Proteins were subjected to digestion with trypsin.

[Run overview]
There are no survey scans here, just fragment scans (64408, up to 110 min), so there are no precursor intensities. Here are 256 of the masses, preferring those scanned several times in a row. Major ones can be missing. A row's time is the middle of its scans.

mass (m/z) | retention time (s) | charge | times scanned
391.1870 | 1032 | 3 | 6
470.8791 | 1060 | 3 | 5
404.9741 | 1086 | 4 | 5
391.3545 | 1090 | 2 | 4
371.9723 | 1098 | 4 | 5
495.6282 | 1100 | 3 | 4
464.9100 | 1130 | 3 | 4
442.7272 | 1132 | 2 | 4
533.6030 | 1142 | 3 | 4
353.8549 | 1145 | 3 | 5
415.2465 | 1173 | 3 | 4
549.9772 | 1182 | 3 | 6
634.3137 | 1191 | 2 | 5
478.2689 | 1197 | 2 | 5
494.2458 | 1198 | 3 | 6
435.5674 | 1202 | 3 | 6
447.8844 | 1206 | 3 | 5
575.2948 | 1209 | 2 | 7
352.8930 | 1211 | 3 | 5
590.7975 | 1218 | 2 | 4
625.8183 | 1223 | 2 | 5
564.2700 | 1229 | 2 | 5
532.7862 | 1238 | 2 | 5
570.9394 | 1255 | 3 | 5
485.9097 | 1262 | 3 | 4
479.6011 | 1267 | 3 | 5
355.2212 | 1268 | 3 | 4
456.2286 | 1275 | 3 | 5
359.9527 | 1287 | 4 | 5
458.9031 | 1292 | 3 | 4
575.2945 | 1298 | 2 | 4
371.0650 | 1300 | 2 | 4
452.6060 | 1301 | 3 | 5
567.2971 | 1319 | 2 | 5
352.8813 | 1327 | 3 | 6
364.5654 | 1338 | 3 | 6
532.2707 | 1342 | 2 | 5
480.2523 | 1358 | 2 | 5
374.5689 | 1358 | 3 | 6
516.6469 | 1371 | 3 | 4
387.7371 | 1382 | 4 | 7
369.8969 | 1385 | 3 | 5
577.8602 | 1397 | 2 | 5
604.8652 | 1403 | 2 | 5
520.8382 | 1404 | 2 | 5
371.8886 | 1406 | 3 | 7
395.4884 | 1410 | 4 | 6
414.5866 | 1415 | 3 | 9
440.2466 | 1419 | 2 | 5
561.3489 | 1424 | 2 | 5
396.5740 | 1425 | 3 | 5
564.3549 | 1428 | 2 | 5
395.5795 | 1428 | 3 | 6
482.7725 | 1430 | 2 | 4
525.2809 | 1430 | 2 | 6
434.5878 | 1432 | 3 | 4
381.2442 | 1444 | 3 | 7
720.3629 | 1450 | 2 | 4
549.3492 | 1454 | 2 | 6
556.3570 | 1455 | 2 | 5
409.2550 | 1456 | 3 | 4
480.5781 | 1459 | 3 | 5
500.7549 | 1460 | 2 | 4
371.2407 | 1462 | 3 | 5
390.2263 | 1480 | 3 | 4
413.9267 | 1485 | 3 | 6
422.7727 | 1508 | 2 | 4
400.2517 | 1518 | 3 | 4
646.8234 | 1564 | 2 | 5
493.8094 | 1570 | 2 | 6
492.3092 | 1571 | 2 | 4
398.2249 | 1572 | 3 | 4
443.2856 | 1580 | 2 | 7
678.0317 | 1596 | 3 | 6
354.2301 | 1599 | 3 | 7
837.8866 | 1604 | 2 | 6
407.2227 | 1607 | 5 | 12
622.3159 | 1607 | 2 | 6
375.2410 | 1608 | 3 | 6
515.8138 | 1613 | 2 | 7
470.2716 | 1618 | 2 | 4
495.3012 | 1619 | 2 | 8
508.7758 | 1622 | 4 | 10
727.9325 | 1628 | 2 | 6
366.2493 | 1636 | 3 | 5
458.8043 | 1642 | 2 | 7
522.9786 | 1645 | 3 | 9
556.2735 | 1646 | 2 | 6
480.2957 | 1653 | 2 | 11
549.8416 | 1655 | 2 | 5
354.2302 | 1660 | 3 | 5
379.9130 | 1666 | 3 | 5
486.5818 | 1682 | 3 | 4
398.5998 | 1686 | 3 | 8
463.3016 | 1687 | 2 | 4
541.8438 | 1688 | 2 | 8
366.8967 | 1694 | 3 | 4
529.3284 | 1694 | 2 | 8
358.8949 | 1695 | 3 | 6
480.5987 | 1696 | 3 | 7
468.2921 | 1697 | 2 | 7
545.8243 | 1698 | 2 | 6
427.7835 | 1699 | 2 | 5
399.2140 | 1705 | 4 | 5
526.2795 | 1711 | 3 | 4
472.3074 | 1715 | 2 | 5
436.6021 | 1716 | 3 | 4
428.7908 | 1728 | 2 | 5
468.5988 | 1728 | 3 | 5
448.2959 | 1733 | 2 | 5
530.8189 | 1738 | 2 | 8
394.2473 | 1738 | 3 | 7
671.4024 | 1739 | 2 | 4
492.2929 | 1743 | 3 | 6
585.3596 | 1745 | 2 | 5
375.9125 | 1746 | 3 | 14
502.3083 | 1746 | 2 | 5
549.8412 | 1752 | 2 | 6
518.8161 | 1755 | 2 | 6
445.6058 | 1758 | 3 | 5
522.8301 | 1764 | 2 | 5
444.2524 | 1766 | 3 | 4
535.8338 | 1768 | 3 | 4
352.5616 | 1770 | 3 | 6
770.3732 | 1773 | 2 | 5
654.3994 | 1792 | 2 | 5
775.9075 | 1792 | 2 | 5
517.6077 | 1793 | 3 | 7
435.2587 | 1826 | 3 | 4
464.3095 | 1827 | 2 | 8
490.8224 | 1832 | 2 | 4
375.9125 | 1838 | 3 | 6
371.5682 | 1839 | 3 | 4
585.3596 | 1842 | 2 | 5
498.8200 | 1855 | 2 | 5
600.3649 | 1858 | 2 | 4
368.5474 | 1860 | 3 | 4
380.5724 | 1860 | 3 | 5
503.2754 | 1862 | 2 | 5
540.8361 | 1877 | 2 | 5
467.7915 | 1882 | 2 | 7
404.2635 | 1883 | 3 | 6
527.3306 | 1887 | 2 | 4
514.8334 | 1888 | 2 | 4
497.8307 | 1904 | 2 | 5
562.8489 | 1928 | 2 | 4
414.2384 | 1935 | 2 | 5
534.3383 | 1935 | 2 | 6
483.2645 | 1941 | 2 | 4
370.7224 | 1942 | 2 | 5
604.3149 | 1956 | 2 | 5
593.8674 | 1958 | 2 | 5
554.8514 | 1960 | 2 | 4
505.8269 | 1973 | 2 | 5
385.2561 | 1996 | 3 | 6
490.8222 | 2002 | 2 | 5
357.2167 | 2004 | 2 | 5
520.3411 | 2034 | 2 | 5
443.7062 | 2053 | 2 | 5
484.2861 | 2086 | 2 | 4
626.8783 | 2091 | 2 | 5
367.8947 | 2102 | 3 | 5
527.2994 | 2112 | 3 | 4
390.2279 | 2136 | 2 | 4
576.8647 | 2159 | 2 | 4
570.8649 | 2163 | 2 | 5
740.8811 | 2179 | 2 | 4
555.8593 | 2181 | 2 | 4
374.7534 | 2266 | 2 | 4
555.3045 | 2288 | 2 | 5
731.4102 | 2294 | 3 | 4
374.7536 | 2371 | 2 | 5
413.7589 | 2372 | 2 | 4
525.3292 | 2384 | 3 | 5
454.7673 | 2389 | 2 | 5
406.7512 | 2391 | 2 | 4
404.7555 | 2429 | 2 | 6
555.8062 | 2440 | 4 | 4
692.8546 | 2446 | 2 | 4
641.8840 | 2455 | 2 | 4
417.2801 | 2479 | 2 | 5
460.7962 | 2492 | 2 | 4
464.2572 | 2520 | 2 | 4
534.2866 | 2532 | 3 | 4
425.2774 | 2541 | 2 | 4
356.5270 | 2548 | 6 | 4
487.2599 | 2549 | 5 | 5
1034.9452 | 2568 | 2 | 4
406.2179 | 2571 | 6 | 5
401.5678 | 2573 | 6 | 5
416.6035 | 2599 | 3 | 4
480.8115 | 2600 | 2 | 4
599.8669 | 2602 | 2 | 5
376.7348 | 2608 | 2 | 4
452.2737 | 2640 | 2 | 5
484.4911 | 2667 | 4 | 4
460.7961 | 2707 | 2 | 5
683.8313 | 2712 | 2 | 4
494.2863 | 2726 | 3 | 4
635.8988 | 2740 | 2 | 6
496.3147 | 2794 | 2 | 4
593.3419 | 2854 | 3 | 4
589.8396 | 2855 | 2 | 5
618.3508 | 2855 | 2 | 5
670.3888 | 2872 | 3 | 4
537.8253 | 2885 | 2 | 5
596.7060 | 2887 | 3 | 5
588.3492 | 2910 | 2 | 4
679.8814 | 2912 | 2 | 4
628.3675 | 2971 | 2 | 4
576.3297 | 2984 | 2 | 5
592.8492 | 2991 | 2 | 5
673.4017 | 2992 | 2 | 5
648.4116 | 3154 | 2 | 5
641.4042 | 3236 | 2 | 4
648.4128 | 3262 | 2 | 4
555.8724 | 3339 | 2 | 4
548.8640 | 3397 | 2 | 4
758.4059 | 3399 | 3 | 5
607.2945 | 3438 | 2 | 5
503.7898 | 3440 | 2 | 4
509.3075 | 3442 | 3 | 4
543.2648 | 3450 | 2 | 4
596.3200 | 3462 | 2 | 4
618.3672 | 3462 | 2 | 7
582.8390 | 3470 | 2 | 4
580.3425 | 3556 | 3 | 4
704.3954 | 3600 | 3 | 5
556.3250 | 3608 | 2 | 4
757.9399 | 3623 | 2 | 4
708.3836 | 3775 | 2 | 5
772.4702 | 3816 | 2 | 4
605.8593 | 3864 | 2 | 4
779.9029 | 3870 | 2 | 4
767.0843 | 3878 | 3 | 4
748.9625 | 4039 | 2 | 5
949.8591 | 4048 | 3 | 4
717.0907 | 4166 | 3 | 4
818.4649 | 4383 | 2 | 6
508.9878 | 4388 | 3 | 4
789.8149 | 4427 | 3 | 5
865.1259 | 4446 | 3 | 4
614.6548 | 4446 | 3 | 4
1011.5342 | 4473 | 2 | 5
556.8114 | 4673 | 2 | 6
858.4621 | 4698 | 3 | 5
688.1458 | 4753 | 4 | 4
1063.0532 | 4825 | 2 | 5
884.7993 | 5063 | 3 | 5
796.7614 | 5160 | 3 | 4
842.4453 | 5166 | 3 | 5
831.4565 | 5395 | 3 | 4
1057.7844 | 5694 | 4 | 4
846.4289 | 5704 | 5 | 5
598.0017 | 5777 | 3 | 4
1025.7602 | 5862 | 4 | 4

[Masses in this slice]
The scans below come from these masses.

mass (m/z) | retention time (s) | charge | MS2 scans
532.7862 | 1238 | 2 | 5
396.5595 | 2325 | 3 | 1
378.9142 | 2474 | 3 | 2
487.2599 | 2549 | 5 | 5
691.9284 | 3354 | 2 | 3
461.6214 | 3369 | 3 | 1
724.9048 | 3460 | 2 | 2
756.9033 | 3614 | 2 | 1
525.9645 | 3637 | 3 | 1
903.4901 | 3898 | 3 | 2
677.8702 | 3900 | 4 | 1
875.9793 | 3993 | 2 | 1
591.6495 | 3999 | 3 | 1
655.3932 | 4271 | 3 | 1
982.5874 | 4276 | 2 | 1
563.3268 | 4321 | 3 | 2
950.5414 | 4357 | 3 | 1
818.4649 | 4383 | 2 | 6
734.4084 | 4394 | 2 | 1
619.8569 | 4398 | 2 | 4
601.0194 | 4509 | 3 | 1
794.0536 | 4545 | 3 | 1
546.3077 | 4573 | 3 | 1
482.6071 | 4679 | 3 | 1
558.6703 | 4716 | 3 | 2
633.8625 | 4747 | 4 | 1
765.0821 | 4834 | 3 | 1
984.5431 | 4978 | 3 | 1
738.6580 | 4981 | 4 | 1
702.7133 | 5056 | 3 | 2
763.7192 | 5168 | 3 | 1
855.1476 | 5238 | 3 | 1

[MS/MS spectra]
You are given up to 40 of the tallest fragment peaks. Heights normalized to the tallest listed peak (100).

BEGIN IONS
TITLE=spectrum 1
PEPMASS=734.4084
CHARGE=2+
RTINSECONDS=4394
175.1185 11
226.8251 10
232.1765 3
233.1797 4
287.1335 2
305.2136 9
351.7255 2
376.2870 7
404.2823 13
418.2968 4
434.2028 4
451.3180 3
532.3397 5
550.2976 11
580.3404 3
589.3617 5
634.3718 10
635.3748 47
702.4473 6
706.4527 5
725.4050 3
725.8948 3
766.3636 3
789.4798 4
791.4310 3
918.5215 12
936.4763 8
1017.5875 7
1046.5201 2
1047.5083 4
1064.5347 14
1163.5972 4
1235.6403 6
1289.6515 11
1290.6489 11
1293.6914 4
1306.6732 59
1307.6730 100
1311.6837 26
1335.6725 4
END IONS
Peak assignments: y1 +R = 175.1185, y4 +VFE = 550.2976, y6 +SE = 766.3636, y8 +GL = 936.4763, y9 +Q = 1064.5347, b1 +[TMTpro]-V = 404.2823, b2 +Q = 532.3397, b3 +G = 589.3617, b4 +L = 702.4473, b5 +S = 789.4798, b6 +E = 918.5215, b7 +V = 1017.5875, b9 +FE = 1293.6914, y2-17 = 287.1335, y3-17 = 434.2028, y9-18 = 1046.5201, y9-17 = 1047.5083, a1 = 376.2870, p-18^2 = 725.4050, p-17^2 = 725.8948, whole tag = 305.2136
Peptide: [TMTpro]-VQGLSEVFER
Chance of being right: 0.99

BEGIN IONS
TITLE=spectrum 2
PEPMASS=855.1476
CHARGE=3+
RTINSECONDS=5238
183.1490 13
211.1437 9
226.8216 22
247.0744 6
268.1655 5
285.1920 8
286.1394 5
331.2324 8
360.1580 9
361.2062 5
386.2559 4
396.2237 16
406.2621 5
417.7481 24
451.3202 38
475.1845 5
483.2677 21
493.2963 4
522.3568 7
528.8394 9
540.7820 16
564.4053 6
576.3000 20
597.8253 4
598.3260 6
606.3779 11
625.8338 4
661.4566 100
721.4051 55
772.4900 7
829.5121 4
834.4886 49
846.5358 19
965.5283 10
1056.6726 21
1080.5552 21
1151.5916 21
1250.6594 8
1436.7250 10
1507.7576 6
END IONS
Peak assignments: y1 +K[TMTpro] = 451.3202, y2 +I = 564.4053, y3 +P = 661.4566, y3^2 = 331.2324, y5 +GQ = 846.5358, y7 +PI = 1056.6726, y7^2 = 528.8394, b1 +[TMTpro]-T = 406.2621, b2 +S = 493.2963, b3 +L = 606.3779, b4 +D = 721.4051, b5 +L = 834.4886, b6 +M = 965.5283, b7 +D = 1080.5552, b8 +A = 1151.5916, b9 +V = 1250.6594, b11 +AD = 1436.7250, b12 +A = 1507.7576, y4-17 = 772.4900, y5-17 = 829.5121, int PI-28 = 183.1490, int PI = 211.1437, int MD = 247.0744, int PIG = 268.1655, int DAV = 286.1394, int DLM = 360.1580, int PIGQ = 396.2237, int DLMD = 475.1845
Peptide: [TMTpro]-TSLDLMDAVADAPIGQPIK[TMTpro]
Chance of being right: 0.99

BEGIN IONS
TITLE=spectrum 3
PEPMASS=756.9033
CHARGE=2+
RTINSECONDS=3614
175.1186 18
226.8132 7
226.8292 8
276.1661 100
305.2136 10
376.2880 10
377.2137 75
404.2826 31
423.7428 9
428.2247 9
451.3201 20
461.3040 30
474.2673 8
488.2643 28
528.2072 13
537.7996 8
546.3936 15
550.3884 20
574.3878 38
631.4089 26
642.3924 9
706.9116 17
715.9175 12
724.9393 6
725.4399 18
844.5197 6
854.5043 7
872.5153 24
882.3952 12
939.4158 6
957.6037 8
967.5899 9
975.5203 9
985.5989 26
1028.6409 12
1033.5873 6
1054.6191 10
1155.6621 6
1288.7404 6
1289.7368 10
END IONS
Peak assignments: y1 +R = 175.1186, y2 +T = 276.1661, y3 +T = 377.2137, y4 +C[Trioxidation] = 528.2072, y8 = 882.3952, y9 +G = 939.4158, b1 +[TMTpro]-V = 404.2826, b2 +G = 461.3040, b3 +I = 574.3878, b4 +G = 631.4089, b7 +PGS = 872.5153, b8 +I = 985.5989, b7-18 = 854.5043, b8-18 = 967.5899, a1 = 376.2880, a3 = 546.3936, a7 = 844.5197, a8 = 957.6037, whole tag = 305.2136
Peptide: [TMTpro]-VGIGPGSIC[Trioxidation]TTR
Chance of being right: 0.90

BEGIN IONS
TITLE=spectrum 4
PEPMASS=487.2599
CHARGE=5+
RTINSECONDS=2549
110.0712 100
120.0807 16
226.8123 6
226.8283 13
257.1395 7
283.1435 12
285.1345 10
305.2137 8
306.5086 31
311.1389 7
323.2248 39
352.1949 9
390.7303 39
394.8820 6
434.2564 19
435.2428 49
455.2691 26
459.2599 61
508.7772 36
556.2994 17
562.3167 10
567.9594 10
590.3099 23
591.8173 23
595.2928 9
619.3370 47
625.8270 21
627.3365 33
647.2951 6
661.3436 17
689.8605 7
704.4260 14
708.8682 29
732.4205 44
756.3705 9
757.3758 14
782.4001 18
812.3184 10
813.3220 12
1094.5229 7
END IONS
Peak assignments: y13^2 = 708.8682, y14^2 +F = 782.4001, b1 +[TMTpro]-E = 434.2564, b2 +Q = 562.3167, b3 +G = 619.3370, b4 +L = 732.4205, b5^2 +H = 435.2428, b6^2 +F = 508.7772, a4 = 704.4260, int HF-28 = 257.1395, int HF = 285.1345, Imm-H = 110.0712, Imm-F = 120.0807, whole tag = 305.2137
Peptide: [TMTpro]-EQGLHFIQPGRFVLP[Oxidation]GDMA
Chance of being right: 0.35
Also possible: [TMTpro]-EQGLHFIQP[Oxidation]GRFVLPGDMA (0.30); [TMTpro]-EQGLHFIQPGRFVLPGDM[Oxidation]A (0.20)
Same sequence; the site is what is uncertain.

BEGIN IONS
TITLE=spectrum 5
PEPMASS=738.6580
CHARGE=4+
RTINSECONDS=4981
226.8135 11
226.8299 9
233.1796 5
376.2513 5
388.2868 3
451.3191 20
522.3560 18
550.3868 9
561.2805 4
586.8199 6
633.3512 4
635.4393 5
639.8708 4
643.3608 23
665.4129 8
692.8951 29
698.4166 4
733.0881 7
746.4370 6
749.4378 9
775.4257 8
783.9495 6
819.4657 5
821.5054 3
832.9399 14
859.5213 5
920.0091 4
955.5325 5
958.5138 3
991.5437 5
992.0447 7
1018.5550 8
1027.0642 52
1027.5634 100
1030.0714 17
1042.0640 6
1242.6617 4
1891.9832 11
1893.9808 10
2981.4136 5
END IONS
Peak assignments: y1 +K[TMTpro] = 451.3191, y2 +A = 522.3560, y3 +I = 635.4393, y5 +AD = 821.5054, b8^2 = 586.8199, b9^2 +L = 643.3608, b10^2 +V = 692.8951, b11^2 +I = 749.4378, y17-18^2 = 1030.0714, b12-18^2 = 783.9495, b13-18^2 = 819.4657
Peptide: [TMTpro]-NRGDQTPVLVISATENMADIAK[TMTpro]
Chance of being right: 0.90

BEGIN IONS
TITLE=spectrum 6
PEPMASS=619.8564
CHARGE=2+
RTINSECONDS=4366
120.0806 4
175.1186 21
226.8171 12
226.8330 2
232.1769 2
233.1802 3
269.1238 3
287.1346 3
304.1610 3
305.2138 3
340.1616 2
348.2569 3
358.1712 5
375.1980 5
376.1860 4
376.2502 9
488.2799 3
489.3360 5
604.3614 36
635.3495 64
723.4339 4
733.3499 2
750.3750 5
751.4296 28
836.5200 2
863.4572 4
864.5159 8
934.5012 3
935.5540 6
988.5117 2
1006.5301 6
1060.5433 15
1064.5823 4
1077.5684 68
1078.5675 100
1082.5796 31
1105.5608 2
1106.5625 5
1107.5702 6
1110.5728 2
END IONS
Peak assignments: y1 +R = 175.1186, y2 +E = 304.1610, y3 +A = 375.1980, y4 +I = 488.2799, y5 +F = 635.3495, y6 +D = 750.3750, y7 +L = 863.4572, b1 +[TMTpro]-A = 376.2502, b2 +L = 489.3360, b3 +D = 604.3614, b4 +F = 751.4296, b5 +I = 864.5159, b6 +A = 935.5540, b7 +E = 1064.5823, y2-17 = 287.1346, y3-17 = 358.1712, y6-17 = 733.3499, a1 = 348.2569, a4 = 723.4339, a5 = 836.5200, int LDF = 376.1860, Imm-F = 120.0806, whole tag = 305.2138
Peptide: [TMTpro]-ALDFIAER
Chance of being right: 0.99

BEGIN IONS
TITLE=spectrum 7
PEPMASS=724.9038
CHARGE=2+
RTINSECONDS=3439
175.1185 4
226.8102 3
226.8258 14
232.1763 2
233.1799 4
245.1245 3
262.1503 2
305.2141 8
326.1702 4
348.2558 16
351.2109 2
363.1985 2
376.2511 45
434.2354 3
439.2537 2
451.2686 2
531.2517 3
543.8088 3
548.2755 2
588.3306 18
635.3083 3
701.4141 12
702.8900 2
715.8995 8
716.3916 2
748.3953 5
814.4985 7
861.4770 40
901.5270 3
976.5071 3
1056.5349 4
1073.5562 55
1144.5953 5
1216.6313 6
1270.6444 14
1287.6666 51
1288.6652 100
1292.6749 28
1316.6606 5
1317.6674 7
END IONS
Peak assignments: y1 +R = 175.1185, y2 +S = 262.1503, y3 +T = 363.1985, y4 +A = 434.2354, y5 +N = 548.2755, y6 +S = 635.3083, y7 +L = 748.3953, y8 +I = 861.4770, y9 +D = 976.5071, y10 +P = 1073.5562, b1 +[TMTpro]-A = 376.2511, b3 +PD = 588.3306, b4 +I = 701.4141, b5 +L = 814.4985, b6 +S = 901.5270, y2-17 = 245.1245, y5-17 = 531.2517, y10-17 = 1056.5349, a1 = 348.2558, p-18^2 = 715.8995, p-17^2 = 716.3916, int PDI = 326.1702, int PDIL = 439.2537, whole tag = 305.2141
Peptide: [TMTpro]-APDILSNATSR
Chance of being right: 0.99

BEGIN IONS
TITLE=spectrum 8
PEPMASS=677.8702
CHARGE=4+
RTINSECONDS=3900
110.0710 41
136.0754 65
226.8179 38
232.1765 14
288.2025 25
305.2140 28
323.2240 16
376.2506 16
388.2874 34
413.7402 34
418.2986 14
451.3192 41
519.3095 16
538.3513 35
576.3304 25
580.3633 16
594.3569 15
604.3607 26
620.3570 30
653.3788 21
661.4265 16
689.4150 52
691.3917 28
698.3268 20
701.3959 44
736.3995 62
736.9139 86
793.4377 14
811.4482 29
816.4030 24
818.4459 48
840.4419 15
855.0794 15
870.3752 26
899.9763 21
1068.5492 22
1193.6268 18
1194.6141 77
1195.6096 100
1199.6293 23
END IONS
Peak assignments: y1 +K[TMTpro] = 451.3192, y2 +S = 538.3513, y3 +D = 653.3788, y5 +GT = 811.4482, b1 +[TMTpro]-A = 376.2506, b3 +LD = 604.3607, b4 +S = 691.3917, b7^2 +YDK[TMTpro] = 701.3959, b8^2 +A = 736.9139, b9^2 +Y = 818.4459, b10^2 +Y = 899.9763, y5-18 = 793.4377, Imm-Y = 136.0754, whole tag = 305.2140
Peptide: [TMTpro]-ALDSYDK[TMTpro]AYYVGTDSK[TMTpro]
Chance of being right: 0.99

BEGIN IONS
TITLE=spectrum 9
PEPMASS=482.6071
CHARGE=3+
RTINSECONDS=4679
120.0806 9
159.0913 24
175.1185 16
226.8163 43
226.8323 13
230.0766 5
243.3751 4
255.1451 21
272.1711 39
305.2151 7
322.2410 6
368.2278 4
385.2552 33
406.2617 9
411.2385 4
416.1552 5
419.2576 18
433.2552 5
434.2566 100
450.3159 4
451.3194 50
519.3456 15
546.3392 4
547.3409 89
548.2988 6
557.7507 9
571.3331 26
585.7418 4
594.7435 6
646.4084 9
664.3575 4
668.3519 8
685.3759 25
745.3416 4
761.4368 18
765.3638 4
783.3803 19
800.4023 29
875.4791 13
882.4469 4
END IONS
Peak assignments: y1 +R = 175.1185, y2 +P = 272.1711, y3 +L = 385.2552, y4 +W = 571.3331, y5 +N = 685.3759, y6 +D = 800.4023, b1 +[TMTpro]-E = 434.2566, b2 +I = 547.3409, b3 +V = 646.4084, b4 +D = 761.4368, b5 +N = 875.4791, y2-17 = 255.1451, y3-17 = 368.2278, y5-17 = 668.3519, y6-17 = 783.3803, y7-17 = 882.4469, a1 = 406.2617, a2 = 519.3456, int DN = 230.0766, int DNW = 416.1552, Imm-W = 159.0913, whole tag = 305.2151
Peptide: [TMTpro]-EIVDNWLPR
Chance of being right: 0.99

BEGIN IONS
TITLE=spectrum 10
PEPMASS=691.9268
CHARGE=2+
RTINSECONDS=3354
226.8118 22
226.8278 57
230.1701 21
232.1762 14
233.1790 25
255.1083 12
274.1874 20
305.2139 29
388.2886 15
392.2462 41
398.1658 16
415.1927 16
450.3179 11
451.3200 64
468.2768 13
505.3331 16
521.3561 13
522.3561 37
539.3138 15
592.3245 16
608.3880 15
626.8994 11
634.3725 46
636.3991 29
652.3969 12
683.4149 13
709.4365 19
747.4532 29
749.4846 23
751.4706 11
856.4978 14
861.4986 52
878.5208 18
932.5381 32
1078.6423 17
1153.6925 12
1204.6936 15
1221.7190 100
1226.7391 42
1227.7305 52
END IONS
Peak assignments: y1 +K[TMTpro] = 451.3200, y2 +A = 522.3561, y3 +N = 636.3991, y4 +L = 749.4846, y5 +E = 878.5208, b1 +[TMTpro]-S = 392.2462, b2 +I = 505.3331, b3 +E = 634.3725, b4 +L = 747.4532, b5 +N = 861.4986, b6 +A = 932.5381, p-17^2 = 683.4149, whole tag = 305.2139
Peptide: [TMTpro]-SIELNAK[TMTpro]
Chance of being right: 0.99

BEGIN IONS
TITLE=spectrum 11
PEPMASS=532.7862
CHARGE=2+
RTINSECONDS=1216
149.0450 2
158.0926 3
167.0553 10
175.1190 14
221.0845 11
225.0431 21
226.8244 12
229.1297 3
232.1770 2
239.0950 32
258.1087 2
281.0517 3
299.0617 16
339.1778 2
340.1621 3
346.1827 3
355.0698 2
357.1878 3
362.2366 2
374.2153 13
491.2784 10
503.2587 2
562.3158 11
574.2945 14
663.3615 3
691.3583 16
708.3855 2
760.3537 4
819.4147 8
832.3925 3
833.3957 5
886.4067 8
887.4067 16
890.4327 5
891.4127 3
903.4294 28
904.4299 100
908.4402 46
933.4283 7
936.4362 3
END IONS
Peak assignments: y1 +R = 175.1190, y3 +QA = 374.2153, y4 +E = 503.2587, y5 +A = 574.2945, b1 +[TMTpro]-G = 362.2366, b2 +E = 491.2784, b3 +A = 562.3158, b4 +E = 691.3583, b5 +Q = 819.4147, y1-17 = 158.0926, y2-17 = 229.1297, y3-17 = 357.1878, a4 = 663.3615
Peptide: [TMTpro]-GEAEQAR
Chance of being right: 0.99

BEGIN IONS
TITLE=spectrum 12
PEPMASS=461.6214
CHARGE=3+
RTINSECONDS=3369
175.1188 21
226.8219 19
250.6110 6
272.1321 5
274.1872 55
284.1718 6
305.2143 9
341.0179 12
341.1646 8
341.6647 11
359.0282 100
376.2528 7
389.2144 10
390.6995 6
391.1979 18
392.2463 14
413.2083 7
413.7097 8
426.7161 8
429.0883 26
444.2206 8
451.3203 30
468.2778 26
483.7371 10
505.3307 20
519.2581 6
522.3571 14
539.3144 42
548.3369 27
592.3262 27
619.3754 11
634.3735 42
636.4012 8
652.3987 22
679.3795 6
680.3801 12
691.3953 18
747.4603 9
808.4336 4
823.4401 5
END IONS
The same neutral mass as scan 10, in a different charge state and at about the same time. The peaks in common include scan 10's b1, b2, b3, b4, y1, y2 and y3.
Peak assignments: y1 +K[TMTpro] = 451.3203, y2 +A = 522.3571, y3 +N = 636.4012, b1 +[TMTpro]-S = 392.2463, b2 +I = 505.3307, b3 +E = 634.3735, b4 +L = 747.4603, y3-17 = 619.3754, whole tag = 305.2143
Peptide: [TMTpro]-SIELNAK[TMTpro]
Chance of being right: 0.99

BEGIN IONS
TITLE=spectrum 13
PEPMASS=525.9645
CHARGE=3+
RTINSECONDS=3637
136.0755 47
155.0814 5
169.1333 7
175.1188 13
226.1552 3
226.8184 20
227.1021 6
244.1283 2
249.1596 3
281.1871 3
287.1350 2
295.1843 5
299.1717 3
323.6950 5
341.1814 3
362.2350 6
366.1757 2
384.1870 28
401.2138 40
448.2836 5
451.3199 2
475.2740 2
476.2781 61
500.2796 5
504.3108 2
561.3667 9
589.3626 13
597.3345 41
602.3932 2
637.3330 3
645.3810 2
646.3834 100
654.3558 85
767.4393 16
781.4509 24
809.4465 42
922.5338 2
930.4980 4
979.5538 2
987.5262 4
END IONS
Peak assignments: y1 +R = 175.1188, y3 +PE = 401.2138, y4 +V = 500.2796, y5 +P = 597.3345, y5^2 = 299.1717, y6 +G = 654.3558, y7 +I = 767.4393, y8 +Y = 930.4980, y9 +G = 987.5262, b1 +[TMTpro]-G = 362.2350, b2 +N = 476.2781, b3 +I = 589.3626, b4 +G = 646.3834, b5 +Y = 809.4465, b6 +I = 922.5338, b7 +G = 979.5538, y2-17 = 287.1350, y3-17 = 384.1870, y6-17 = 637.3330, a2 = 448.2836, a3 = 561.3667, a5 = 781.4509, int GP = 155.0814, int PE = 227.1021, Imm-Y = 136.0755
Peptide: [TMTpro]-GNIGYIGPVPER
Chance of being right: 0.99

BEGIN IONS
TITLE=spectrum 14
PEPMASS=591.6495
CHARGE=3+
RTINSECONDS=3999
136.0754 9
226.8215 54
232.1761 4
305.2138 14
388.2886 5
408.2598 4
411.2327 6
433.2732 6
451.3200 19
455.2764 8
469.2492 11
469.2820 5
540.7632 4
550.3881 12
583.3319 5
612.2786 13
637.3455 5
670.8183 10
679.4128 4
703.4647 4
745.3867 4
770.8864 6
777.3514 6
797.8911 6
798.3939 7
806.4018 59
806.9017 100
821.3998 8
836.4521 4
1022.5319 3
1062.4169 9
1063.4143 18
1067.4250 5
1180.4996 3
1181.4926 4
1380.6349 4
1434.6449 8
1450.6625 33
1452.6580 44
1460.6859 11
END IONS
Peak assignments: y1 +K[TMTpro] = 451.3200, y2 +V = 550.3881, y5^2 +SYD[Cation:Na] = 469.2492, b5 = 836.4521, a1 = 408.2598, Imm-Y = 136.0754, whole tag = 305.2138
Peptide: [TMTpro]-MTGLESYDVK[TMTpro] and a sodium ion in place of a proton (+21.982 Da), position not fixed by the fragments
Chance of being right: 0.40

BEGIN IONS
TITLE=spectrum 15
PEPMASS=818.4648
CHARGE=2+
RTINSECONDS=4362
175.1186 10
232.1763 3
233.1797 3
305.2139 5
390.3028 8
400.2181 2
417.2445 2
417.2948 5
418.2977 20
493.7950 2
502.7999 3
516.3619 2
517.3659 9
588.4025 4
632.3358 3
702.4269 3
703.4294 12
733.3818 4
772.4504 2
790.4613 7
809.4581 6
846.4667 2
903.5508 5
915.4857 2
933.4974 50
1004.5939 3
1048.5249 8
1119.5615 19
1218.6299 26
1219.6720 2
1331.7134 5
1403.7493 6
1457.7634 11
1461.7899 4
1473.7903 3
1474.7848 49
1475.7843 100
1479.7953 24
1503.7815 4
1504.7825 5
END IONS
Peak assignments: y1 +R = 175.1186, y3 +LE = 417.2445, y5 +SQ = 632.3358, y6 +T = 733.3818, y7 +I = 846.4667, y8 +S = 933.4974, y9 +D = 1048.5249, y10 +A = 1119.5615, y11 +V = 1218.6299, b1 +[TMTpro]-L = 418.2977, b2 +V = 517.3659, b3 +A = 588.4025, b4 +D = 703.4294, b5 +S = 790.4613, b6 +I = 903.5508, b7 +T = 1004.5939, b9 +SQ = 1219.6720, y3-17 = 400.2181, y8-18 = 915.4857, b5-18 = 772.4504, a1 = 390.3028, p-18^2 = 809.4581, whole tag = 305.2139
Peptide: [TMTpro]-LVADSITSQLER
Chance of being right: 0.99

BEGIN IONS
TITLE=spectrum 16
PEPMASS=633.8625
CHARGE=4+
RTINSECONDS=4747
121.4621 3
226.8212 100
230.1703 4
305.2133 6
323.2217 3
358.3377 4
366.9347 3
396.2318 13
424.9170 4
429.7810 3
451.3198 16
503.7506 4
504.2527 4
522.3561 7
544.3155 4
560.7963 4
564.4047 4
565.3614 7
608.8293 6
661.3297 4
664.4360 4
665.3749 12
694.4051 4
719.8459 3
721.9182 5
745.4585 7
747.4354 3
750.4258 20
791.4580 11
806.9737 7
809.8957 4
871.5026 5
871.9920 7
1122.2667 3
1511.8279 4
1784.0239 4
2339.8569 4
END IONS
Peak assignments: y1 +K[TMTpro] = 451.3198, y2 +N = 565.3614, y3 +E = 694.4051, y4 +P = 791.4580, y4^2 = 396.2318, b8^2 = 544.3155, b9^2 +E = 608.8293, b10^2 +L = 665.3749, b11^2 +L = 721.9182, b12^2 +G = 750.4258, b13^2 +L = 806.9737, b14^2 +E = 871.5026, whole tag = 305.2133
Peptide: [TMTpro]-GGNIRDGIELLGLEPENK[TMTpro]
Chance of being right: 0.99

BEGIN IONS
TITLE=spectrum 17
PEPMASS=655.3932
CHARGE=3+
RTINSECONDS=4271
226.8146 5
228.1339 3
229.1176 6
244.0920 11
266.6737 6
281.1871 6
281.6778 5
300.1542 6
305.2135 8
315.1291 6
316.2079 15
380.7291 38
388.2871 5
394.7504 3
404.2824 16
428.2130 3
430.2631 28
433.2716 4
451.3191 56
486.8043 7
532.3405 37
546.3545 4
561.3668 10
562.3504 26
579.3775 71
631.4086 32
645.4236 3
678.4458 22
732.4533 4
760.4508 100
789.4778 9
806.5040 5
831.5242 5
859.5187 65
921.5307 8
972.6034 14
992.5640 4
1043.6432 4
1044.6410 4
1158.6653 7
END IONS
Peak assignments: y1 +K[TMTpro] = 451.3191, y2 +Q = 579.3775, y3 +V = 678.4458, y4 +Q = 806.5040, y5 +D = 921.5307, y6 +A = 992.5640, b1 +[TMTpro]-V = 404.2824, b2 +Q = 532.3405, b3 +V = 631.4086, b4 +E = 760.4508, b5 +V = 859.5187, b6 +L = 972.6034, b7 +A = 1043.6432, b8 +D = 1158.6653, y2-18 = 561.3668, y2-17 = 562.3504, y2-17^2 = 281.6778, y4-17 = 789.4778, a4 = 732.4533, a5 = 831.5242, int QV = 228.1339, int VE = 229.1176, int DQ = 244.0920, int LAD = 300.1542, int ADQ = 315.1291, int LADQ = 428.2130, whole tag = 305.2135, b7+i = 1044.6410
Peptide: [TMTpro]-VQVEVLADQVQK[TMTpro]
Chance of being right: 0.99

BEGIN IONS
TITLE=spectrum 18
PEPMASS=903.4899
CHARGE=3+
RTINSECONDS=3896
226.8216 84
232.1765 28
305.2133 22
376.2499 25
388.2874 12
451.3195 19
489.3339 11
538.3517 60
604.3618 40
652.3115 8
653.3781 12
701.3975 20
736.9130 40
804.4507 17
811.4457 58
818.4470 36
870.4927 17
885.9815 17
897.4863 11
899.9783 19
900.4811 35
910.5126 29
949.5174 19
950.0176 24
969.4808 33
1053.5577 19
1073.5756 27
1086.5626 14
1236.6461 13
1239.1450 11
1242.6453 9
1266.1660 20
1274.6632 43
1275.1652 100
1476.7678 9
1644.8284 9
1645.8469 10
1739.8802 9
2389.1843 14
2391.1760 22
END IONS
Same neutral mass as scan 8, at another charge and at about the same time. The peaks in common include that scan's b7^2, b8^2, b9^2, b10^2, y1, y2, y3 and y5.
Peak assignments: y1 +K[TMTpro] = 451.3195, y2 +S = 538.3517, y3 +D = 653.3781, y5 +GT = 811.4457, y6 +V = 910.5126, y7 +Y = 1073.5756, y8 +Y = 1236.6461, y10^2 +K[TMTpro]A = 870.4927, b1 +[TMTpro]-A = 376.2499, b2 +L = 489.3339, b3 +D = 604.3618, b6 +SYD = 969.4808, b7^2 +K[TMTpro] = 701.3975, b8^2 +A = 736.9130, b9^2 +Y = 818.4470, b10^2 +Y = 899.9783, b11^2 +V = 949.5174, p-18^3 = 897.4863, whole tag = 305.2133, b10^2+i = 900.4811, b11^2+i = 950.0176
Peptide: [TMTpro]-ALDSYDK[TMTpro]AYYVGTDSK[TMTpro]
Chance of being right: 0.99

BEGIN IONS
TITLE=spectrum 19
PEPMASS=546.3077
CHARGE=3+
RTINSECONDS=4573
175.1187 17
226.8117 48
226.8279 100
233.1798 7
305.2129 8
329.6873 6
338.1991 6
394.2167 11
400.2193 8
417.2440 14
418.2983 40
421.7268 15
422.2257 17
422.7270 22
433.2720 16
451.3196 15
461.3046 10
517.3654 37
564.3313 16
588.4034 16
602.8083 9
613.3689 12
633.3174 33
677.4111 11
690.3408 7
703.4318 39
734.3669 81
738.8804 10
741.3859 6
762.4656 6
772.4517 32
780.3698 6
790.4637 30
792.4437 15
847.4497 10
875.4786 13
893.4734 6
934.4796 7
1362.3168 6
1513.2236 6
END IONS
Relative to scan 15, this peptide measures about 0.99 Da heavier. The peaks in common include that scan's b1, b2, b3, b4, b5, y1 and y3. Moved by the same mass: that scan's y5 to 633.3174, y6 to 734.3669, y7 to 847.4497, y8 to 934.4796.
Peak assignments: y1 +R = 175.1187, y3 +LE = 417.2440, y5 +SQ[Deamidated] = 633.3174, y6 +T = 734.3669, y7 +I = 847.4497, y8 +S = 934.4796, b1 +[TMTpro]-L = 418.2983, b2 +V = 517.3654, b3 +A = 588.4034, b4 +D = 703.4318, b5 +S = 790.4637, y3-17 = 400.2193, b5-18 = 772.4517, a5 = 762.4656, whole tag = 305.2129
Peptide: [TMTpro]-LVADSITSQ[Deamidated]LER
Chance of being right: 0.98

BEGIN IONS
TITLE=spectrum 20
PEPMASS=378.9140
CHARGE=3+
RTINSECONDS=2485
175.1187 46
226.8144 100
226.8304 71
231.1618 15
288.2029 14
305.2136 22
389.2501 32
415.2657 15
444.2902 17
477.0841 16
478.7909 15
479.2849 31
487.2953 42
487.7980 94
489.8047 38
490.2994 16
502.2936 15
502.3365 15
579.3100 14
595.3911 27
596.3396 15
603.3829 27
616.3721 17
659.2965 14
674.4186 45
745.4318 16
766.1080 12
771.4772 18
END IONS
Peak assignments: y1 +R = 175.1187, y2 +L = 288.2029, y3 +T = 389.2501, y4 +I = 502.3365, y5 +T = 603.3829, y6 +A = 674.4186, b1^2 +[TMTpro]-R = 231.1618, b3-17 = 616.3721, b5-18^2 = 415.2657, whole tag = 305.2136
Peptide: [TMTpro]-RATITLR
Chance of being right: 0.99

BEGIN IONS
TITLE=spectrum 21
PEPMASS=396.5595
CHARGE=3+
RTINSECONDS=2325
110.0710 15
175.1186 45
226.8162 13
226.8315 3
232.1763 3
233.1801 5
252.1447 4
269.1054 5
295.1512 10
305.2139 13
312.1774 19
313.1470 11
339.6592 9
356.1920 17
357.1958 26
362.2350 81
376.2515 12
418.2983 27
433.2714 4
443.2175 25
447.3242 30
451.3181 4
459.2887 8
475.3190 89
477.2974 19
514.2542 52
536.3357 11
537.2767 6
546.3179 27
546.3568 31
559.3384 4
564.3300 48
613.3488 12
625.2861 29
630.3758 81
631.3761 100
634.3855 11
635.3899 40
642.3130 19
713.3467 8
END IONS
Peak assignments: y1 +R = 175.1186, y2 +H = 312.1774, y3 +M = 443.2175, y4 +A = 514.2542, y5 +Q = 642.3130, y6 +A = 713.3467, b1 +[TMTpro]-G = 362.2350, b2 +I = 475.3190, b3 +A = 546.3568, y2-17 = 295.1512, y5-17 = 625.2861, y5-17^2 = 313.1470, a2 = 447.3242, int MH = 269.1054, Imm-H = 110.0710, whole tag = 305.2139
Peptide: [TMTpro]-GIAQAMHR
Chance of being right: 0.99

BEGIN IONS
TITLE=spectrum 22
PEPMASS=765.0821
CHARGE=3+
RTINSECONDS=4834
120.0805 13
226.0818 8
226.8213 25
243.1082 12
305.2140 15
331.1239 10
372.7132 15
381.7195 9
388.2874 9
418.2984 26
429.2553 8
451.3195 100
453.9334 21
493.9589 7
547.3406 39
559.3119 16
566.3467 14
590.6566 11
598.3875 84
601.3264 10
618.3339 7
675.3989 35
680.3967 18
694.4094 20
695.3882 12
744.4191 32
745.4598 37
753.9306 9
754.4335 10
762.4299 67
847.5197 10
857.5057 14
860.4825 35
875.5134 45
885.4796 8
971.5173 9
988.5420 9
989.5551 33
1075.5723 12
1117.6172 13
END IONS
Peak assignments: y1 +K[TMTpro] = 451.3195, y2 +F = 598.3875, y3 +F = 745.4598, y4 +D = 860.4825, y5 +Q = 988.5420, y6 +S = 1075.5723, b1 +[TMTpro]-L = 418.2984, b2 +E = 547.3406, b3 +Q = 675.3989, b4 +S = 762.4299, b5 +L = 875.5134, b6 +N = 989.5551, b7 +Q = 1117.6172, y5-17 = 971.5173, b4-18 = 744.4191, b5-18 = 857.5057, a5 = 847.5197, int NQ = 243.1082, int SQD = 331.1239, Imm-F = 120.0805, whole tag = 305.2140
Peptide: [TMTpro]-LEQSLNQTSQDFFK[TMTpro]
Chance of being right: 0.99

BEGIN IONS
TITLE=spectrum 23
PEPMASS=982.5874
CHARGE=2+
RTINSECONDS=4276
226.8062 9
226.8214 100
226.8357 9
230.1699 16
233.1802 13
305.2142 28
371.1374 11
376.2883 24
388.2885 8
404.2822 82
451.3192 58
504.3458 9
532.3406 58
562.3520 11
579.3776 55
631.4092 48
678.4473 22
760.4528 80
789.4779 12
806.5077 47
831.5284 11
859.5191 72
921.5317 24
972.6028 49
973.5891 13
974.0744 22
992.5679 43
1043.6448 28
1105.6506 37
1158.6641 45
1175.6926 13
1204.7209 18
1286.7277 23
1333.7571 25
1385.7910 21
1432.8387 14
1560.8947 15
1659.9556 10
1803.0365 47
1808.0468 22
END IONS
The same neutral mass as scan 17, at another charge and at about the same time. The peaks in common include that scan's b7, b8, y1, y2, y3, y4, y5 and y6.
Peak assignments: y1 +K[TMTpro] = 451.3192, y2 +Q = 579.3776, y3 +V = 678.4473, y4 +Q = 806.5077, y5 +D = 921.5317, y6 +A = 992.5679, y7 +L = 1105.6506, y8 +V = 1204.7209, y9 +E = 1333.7571, y10 +V = 1432.8387, y11 +Q = 1560.8947, b1 +[TMTpro]-V = 404.2822, b2 +Q = 532.3406, b3 +V = 631.4092, b4 +E = 760.4528, b5 +V = 859.5191, b6 +L = 972.6028, b7 +A = 1043.6448, b8 +D = 1158.6641, b9 +Q = 1286.7277, b10 +V = 1385.7910, y2-17 = 562.3520, y4-17 = 789.4779, a1 = 376.2883, a2 = 504.3458, a5 = 831.5284, p-18^2 = 973.5891, p-17^2 = 974.0744, whole tag = 305.2142
Peptide: [TMTpro]-VQVEVLADQVQK[TMTpro]
Chance of being right: 0.99

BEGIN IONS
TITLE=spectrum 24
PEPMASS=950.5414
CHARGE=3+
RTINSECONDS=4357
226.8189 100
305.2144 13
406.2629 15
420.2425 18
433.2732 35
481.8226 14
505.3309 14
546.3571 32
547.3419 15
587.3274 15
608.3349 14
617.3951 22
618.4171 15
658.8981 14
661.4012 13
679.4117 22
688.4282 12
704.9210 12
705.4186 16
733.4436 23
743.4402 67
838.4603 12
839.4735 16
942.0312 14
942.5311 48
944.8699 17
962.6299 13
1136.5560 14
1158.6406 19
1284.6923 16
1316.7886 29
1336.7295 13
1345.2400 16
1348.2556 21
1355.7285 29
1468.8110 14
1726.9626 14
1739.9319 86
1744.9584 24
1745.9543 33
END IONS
Peak assignments: y5 = 962.6299, y5^2 = 481.8226, y9 = 1316.7886, y9^2 = 658.8981, b1 +[TMTpro]-T = 406.2629, b2 +V = 505.3309, b3 +L = 618.4171, b4 +N[Deamidated] = 733.4436, p-17^3 = 944.8699, whole tag = 305.2144
Peptide: [TMTpro]-TVLN[Deamidated]GNVGIGTTTPAADLEIK[TMTpro]R
Chance of being right: 0.65

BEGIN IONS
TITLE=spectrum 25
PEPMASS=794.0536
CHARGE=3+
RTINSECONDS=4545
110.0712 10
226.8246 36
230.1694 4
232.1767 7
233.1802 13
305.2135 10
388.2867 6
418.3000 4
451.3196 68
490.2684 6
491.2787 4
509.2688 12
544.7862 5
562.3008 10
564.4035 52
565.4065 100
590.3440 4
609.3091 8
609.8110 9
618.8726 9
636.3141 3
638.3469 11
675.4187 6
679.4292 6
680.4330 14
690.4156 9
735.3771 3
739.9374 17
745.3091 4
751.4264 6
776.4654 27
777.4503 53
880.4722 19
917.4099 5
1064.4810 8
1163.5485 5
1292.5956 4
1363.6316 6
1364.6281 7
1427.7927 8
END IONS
Peak assignments: y8 = 917.4099, y9 +F = 1064.4810, y10 +V = 1163.5485, y11 +E = 1292.5956, y12 +A = 1363.6316, b2 +[TMTpro]-DA = 491.2787, b3 +F = 638.3469, b4 +L = 751.4264, b5 +E = 880.4722, b6^2 +H = 509.2688, b7^2 +A = 544.7862, b8^2 +E = 609.3091, Imm-H = 110.0712, whole tag = 305.2135, b8^2+i = 609.8110, y12+i = 1364.6281
Peptide: [TMTpro]-DAFLEHAEVFGNYYGTSR
Chance of being right: 0.99

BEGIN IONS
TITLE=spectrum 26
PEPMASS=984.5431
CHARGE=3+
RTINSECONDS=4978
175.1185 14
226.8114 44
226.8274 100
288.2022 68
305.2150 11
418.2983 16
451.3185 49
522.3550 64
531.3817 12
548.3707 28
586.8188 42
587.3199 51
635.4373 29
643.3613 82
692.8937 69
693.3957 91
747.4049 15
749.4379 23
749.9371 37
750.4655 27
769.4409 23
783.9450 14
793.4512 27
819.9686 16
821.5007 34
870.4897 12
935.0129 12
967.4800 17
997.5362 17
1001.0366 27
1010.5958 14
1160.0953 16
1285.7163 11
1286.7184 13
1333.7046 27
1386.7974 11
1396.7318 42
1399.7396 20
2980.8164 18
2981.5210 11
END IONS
The same neutral mass as scan 5, in a different charge state and at about the same time. The peaks in common include that scan's b8^2, b9^2, b10^2, b11^2, y1, y2, y3 and y5.
Peak assignments: y1 +K[TMTpro] = 451.3185, y2 +A = 522.3550, y3 +I = 635.4373, y4 +D = 750.4655, y5 +A = 821.5007, b4 = 747.4049, b8^2 = 586.8188, b9 +L = 1285.7163, b9^2 = 643.3613, b10^2 +V = 692.8937, b11^2 +I = 749.4379, b12-18^2 = 783.9450, b14-17^2 = 870.4897, whole tag = 305.2150, b8^2+i = 587.3199, b10^2+i = 693.3957, b11^2+i = 749.9371, b9+i = 1286.7184
Peptide: [TMTpro]-NRGDQTPVLVISATENMADIAK[TMTpro]
Chance of being right: 0.90

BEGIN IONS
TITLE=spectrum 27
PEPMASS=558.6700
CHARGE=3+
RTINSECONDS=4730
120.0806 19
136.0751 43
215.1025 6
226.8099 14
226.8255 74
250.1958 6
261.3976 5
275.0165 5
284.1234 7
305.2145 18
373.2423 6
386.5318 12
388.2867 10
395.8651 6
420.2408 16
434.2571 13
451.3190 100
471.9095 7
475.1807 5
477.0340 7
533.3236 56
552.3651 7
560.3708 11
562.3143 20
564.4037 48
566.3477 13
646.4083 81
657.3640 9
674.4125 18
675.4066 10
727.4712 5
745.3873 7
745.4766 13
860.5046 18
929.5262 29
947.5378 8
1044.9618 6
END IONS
Peak assignments: y1 +K[TMTpro] = 451.3190, y2 +I = 564.4037, y3 +Y = 727.4712, y5 +DS = 929.5262, b1 +[TMTpro]-D = 420.2408, b2 +L = 533.3236, b3 +I = 646.4083, b4 +V = 745.4766, b5 +D = 860.5046, b6 +S = 947.5378, int VD = 215.1025, Imm-Y = 136.0751, whole tag = 305.2145
Peptide: [TMTpro]-DLIVDSYIK[TMTpro]
Chance of being right: 0.99

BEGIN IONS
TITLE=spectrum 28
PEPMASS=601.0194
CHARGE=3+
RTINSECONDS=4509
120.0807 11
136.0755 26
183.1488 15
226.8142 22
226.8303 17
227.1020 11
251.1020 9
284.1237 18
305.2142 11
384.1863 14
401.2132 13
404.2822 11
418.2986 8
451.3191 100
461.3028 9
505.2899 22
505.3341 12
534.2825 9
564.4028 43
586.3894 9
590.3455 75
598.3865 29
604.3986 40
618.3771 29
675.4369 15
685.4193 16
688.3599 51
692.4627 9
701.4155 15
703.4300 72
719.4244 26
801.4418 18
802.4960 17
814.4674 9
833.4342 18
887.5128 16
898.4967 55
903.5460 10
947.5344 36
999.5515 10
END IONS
Peak assignments: y3 +PER = 401.2132, y6 +SSI = 688.3599, y7 +I = 801.4418, y8 +P = 898.4967, y9 +T = 999.5515, b1 +[TMTpro]-V = 404.2822, b2 +G = 461.3028, b3 +E = 590.3455, b4 +I = 703.4300, b5 +V = 802.4960, b6 +T = 903.5460, y3-17 = 384.1863, b4-18 = 685.4193, a4 = 675.4369, whole tag = 305.2142
Peptide: [TMTpro]-VGEIVTPISSIPER
Chance of being right: 0.99
Probable second peptide in the scan: [TMTpro]-AEITLDYQLK[TMTpro], 3+, precursor 601.36. Ions: y1 = 451.3191, b2 = 505.2899, y2 = 564.4028, b3 = 618.3771, y3 = 692.4627, b4 = 719.4244, b6 = 947.5344

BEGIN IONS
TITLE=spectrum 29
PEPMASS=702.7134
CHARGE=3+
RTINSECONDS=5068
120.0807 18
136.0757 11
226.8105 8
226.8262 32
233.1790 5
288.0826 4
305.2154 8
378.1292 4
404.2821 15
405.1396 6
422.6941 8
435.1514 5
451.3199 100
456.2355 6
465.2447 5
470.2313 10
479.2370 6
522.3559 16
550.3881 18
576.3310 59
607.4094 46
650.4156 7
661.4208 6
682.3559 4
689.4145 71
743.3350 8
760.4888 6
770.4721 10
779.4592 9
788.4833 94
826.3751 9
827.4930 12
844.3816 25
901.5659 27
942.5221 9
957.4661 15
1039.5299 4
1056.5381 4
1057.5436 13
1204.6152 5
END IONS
Peak assignments: y1 +K[TMTpro] = 451.3199, y2 +A = 522.3559, y3 +Q = 650.4156, y4 +E = 779.4592, b1 +[TMTpro]-C[Carbamidomethyl] = 465.2447, b3 +YD = 743.3350, b4 +T = 844.3816, b5 +I = 957.4661, b6 +V = 1056.5381, b4-18 = 826.3751, Imm-Y = 136.0757, whole tag = 305.2154
Peptide: [TMTpro]-C[Carbamidomethyl]YDTIVSAIEQAK[TMTpro]
Chance of being right: 0.90

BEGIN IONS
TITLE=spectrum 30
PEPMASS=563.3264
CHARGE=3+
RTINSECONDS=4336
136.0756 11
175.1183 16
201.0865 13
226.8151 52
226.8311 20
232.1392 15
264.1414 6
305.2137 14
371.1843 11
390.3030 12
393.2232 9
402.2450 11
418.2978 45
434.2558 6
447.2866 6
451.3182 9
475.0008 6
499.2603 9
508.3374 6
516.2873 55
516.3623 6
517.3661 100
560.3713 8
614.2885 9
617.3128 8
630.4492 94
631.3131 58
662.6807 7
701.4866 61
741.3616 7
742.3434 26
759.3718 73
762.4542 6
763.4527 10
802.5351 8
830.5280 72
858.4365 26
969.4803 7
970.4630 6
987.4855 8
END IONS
Peak assignments: y1 +R = 175.1183, y2 +G = 232.1392, y4 +GI = 402.2450, y5 +N = 516.2873, y6 +D = 631.3131, y7 +Q = 759.3718, y8 +V = 858.4365, y9 +E = 987.4855, b1 +[TMTpro]-I = 418.2978, b2 +V = 517.3661, b3 +L = 630.4492, b4 +A = 701.4866, b5 +E = 830.5280, y5-17 = 499.2603, y6-17 = 614.2885, y7-18 = 741.3616, y7-17 = 742.3434, y7-18^2 = 371.1843, y9-18 = 969.4803, y9-17 = 970.4630, a1 = 390.3030, a5 = 802.5351, int AE = 201.0865, whole tag = 305.2137
Peptide: [TMTpro]-IVLAEVQDNGIGR
Chance of being right: 0.99

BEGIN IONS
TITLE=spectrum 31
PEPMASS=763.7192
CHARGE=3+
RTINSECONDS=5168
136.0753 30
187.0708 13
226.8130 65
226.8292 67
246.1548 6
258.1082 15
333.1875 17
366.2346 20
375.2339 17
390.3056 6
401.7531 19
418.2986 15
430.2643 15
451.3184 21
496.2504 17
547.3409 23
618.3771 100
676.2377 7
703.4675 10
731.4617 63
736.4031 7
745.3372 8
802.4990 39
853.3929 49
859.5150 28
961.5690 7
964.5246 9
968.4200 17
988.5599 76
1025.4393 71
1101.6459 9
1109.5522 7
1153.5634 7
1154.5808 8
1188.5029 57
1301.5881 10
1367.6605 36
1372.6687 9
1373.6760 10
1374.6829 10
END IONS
Peak assignments: y2 +AR = 246.1548, y3 +S = 333.1875, y4 +Y = 496.2504, y7 +GNW = 853.3929, y8 +D = 968.4200, y9 +G = 1025.4393, y10 +Y = 1188.5029, y11 +I = 1301.5881, b1 +[TMTpro]-I = 418.2986, b2 +E = 547.3409, b3 +A = 618.3771, b4 +I = 731.4617, b5 +A = 802.4990, b6 +G = 859.5150, b7 +E = 988.5599, b8 +I = 1101.6459, a1 = 390.3056, a4 = 703.4675, int GE = 187.0708, int AGE = 258.1082, Imm-Y = 136.0753
Peptide: [TMTpro]-IEAIAGEIYGDGNWYSAR
Chance of being right: 0.99

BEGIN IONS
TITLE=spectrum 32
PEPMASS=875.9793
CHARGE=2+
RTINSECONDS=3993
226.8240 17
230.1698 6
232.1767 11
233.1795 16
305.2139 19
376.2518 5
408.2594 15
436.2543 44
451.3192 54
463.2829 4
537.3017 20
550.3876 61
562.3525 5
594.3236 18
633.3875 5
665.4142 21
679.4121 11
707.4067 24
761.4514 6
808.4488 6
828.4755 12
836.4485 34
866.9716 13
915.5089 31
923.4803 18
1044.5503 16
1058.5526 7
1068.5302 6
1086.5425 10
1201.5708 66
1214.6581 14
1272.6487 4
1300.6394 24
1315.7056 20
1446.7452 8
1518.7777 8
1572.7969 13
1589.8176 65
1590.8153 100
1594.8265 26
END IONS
Peak assignments: y1 +K[TMTpro] = 451.3192, y2 +V = 550.3876, y3 +D = 665.4142, y4 +Y = 828.4755, y5 +S = 915.5089, y6 +E = 1044.5503, y8 +GL = 1214.6581, y9 +T = 1315.7056, b1 +[TMTpro]-M = 436.2543, b2 +T = 537.3017, b3 +G = 594.3236, b4 +L = 707.4067, b5 +E = 836.4485, b6 +S = 923.4803, b7 +Y = 1086.5425, b8 +D = 1201.5708, b9 +V = 1300.6394, b7-18 = 1068.5302, a1 = 408.2594, a4 = 679.4121, a5 = 808.4488, a7 = 1058.5526, a9 = 1272.6487, p-18^2 = 866.9716, whole tag = 305.2139
Peptide: [TMTpro]-MTGLESYDVK[TMTpro]
Chance of being right: 0.99

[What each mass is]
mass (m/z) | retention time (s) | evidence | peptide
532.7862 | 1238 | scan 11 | [TMTpro]-GEAEQAR
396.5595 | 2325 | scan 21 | [TMTpro]-GIAQAMHR
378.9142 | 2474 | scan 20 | [TMTpro]-RATITLR
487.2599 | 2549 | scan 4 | [TMTpro]-EQGLHFIQPGRFVLP[Oxidation]GDMA (site uncertain)
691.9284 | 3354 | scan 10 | [TMTpro]-SIELNAK[TMTpro]
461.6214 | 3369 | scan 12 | [TMTpro]-SIELNAK[TMTpro]
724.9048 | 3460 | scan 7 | [TMTpro]-APDILSNATSR
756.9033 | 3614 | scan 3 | [TMTpro]-VGIGPGSIC[Trioxidation]TTR
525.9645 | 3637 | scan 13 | [TMTpro]-GNIGYIGPVPER
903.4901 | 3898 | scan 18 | [TMTpro]-ALDSYDK[TMTpro]AYYVGTDSK[TMTpro]
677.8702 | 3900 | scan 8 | [TMTpro]-ALDSYDK[TMTpro]AYYVGTDSK[TMTpro]
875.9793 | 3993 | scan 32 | [TMTpro]-MTGLESYDVK[TMTpro]
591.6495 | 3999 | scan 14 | [TMTpro]-MTGLESYDVK[TMTpro] + a sodium ion in place of a proton (+21.982 Da) (site open) (only a guess)
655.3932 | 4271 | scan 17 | [TMTpro]-VQVEVLADQVQK[TMTpro]
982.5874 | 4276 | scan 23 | [TMTpro]-VQVEVLADQVQK[TMTpro]
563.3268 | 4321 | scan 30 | [TMTpro]-IVLAEVQDNGIGR
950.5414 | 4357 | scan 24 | [TMTpro]-TVLN[Deamidated]GNVGIGTTTPAADLEIK[TMTpro]R (uncertain)
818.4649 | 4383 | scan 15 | [TMTpro]-LVADSITSQLER
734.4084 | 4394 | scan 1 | [TMTpro]-VQGLSEVFER
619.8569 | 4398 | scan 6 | [TMTpro]-ALDFIAER
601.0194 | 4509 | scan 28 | [TMTpro]-VGEIVTPISSIPER
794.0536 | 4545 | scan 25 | [TMTpro]-DAFLEHAEVFGNYYGTSR
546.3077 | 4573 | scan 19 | [TMTpro]-LVADSITSQ[Deamidated]LER
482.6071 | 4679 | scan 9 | [TMTpro]-EIVDNWLPR
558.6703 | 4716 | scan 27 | [TMTpro]-DLIVDSYIK[TMTpro]
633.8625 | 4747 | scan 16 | [TMTpro]-GGNIRDGIELLGLEPENK[TMTpro]
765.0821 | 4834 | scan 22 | [TMTpro]-LEQSLNQTSQDFFK[TMTpro]
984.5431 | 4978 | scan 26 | [TMTpro]-NRGDQTPVLVISATENMADIAK[TMTpro]
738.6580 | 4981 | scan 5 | [TMTpro]-NRGDQTPVLVISATENMADIAK[TMTpro]
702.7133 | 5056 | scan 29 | [TMTpro]-C[Carbamidomethyl]YDTIVSAIEQAK[TMTpro]
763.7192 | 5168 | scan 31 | [TMTpro]-IEAIAGEIYGDGNWYSAR
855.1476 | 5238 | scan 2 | [TMTpro]-TSLDLMDAVADAPIGQPIK[TMTpro]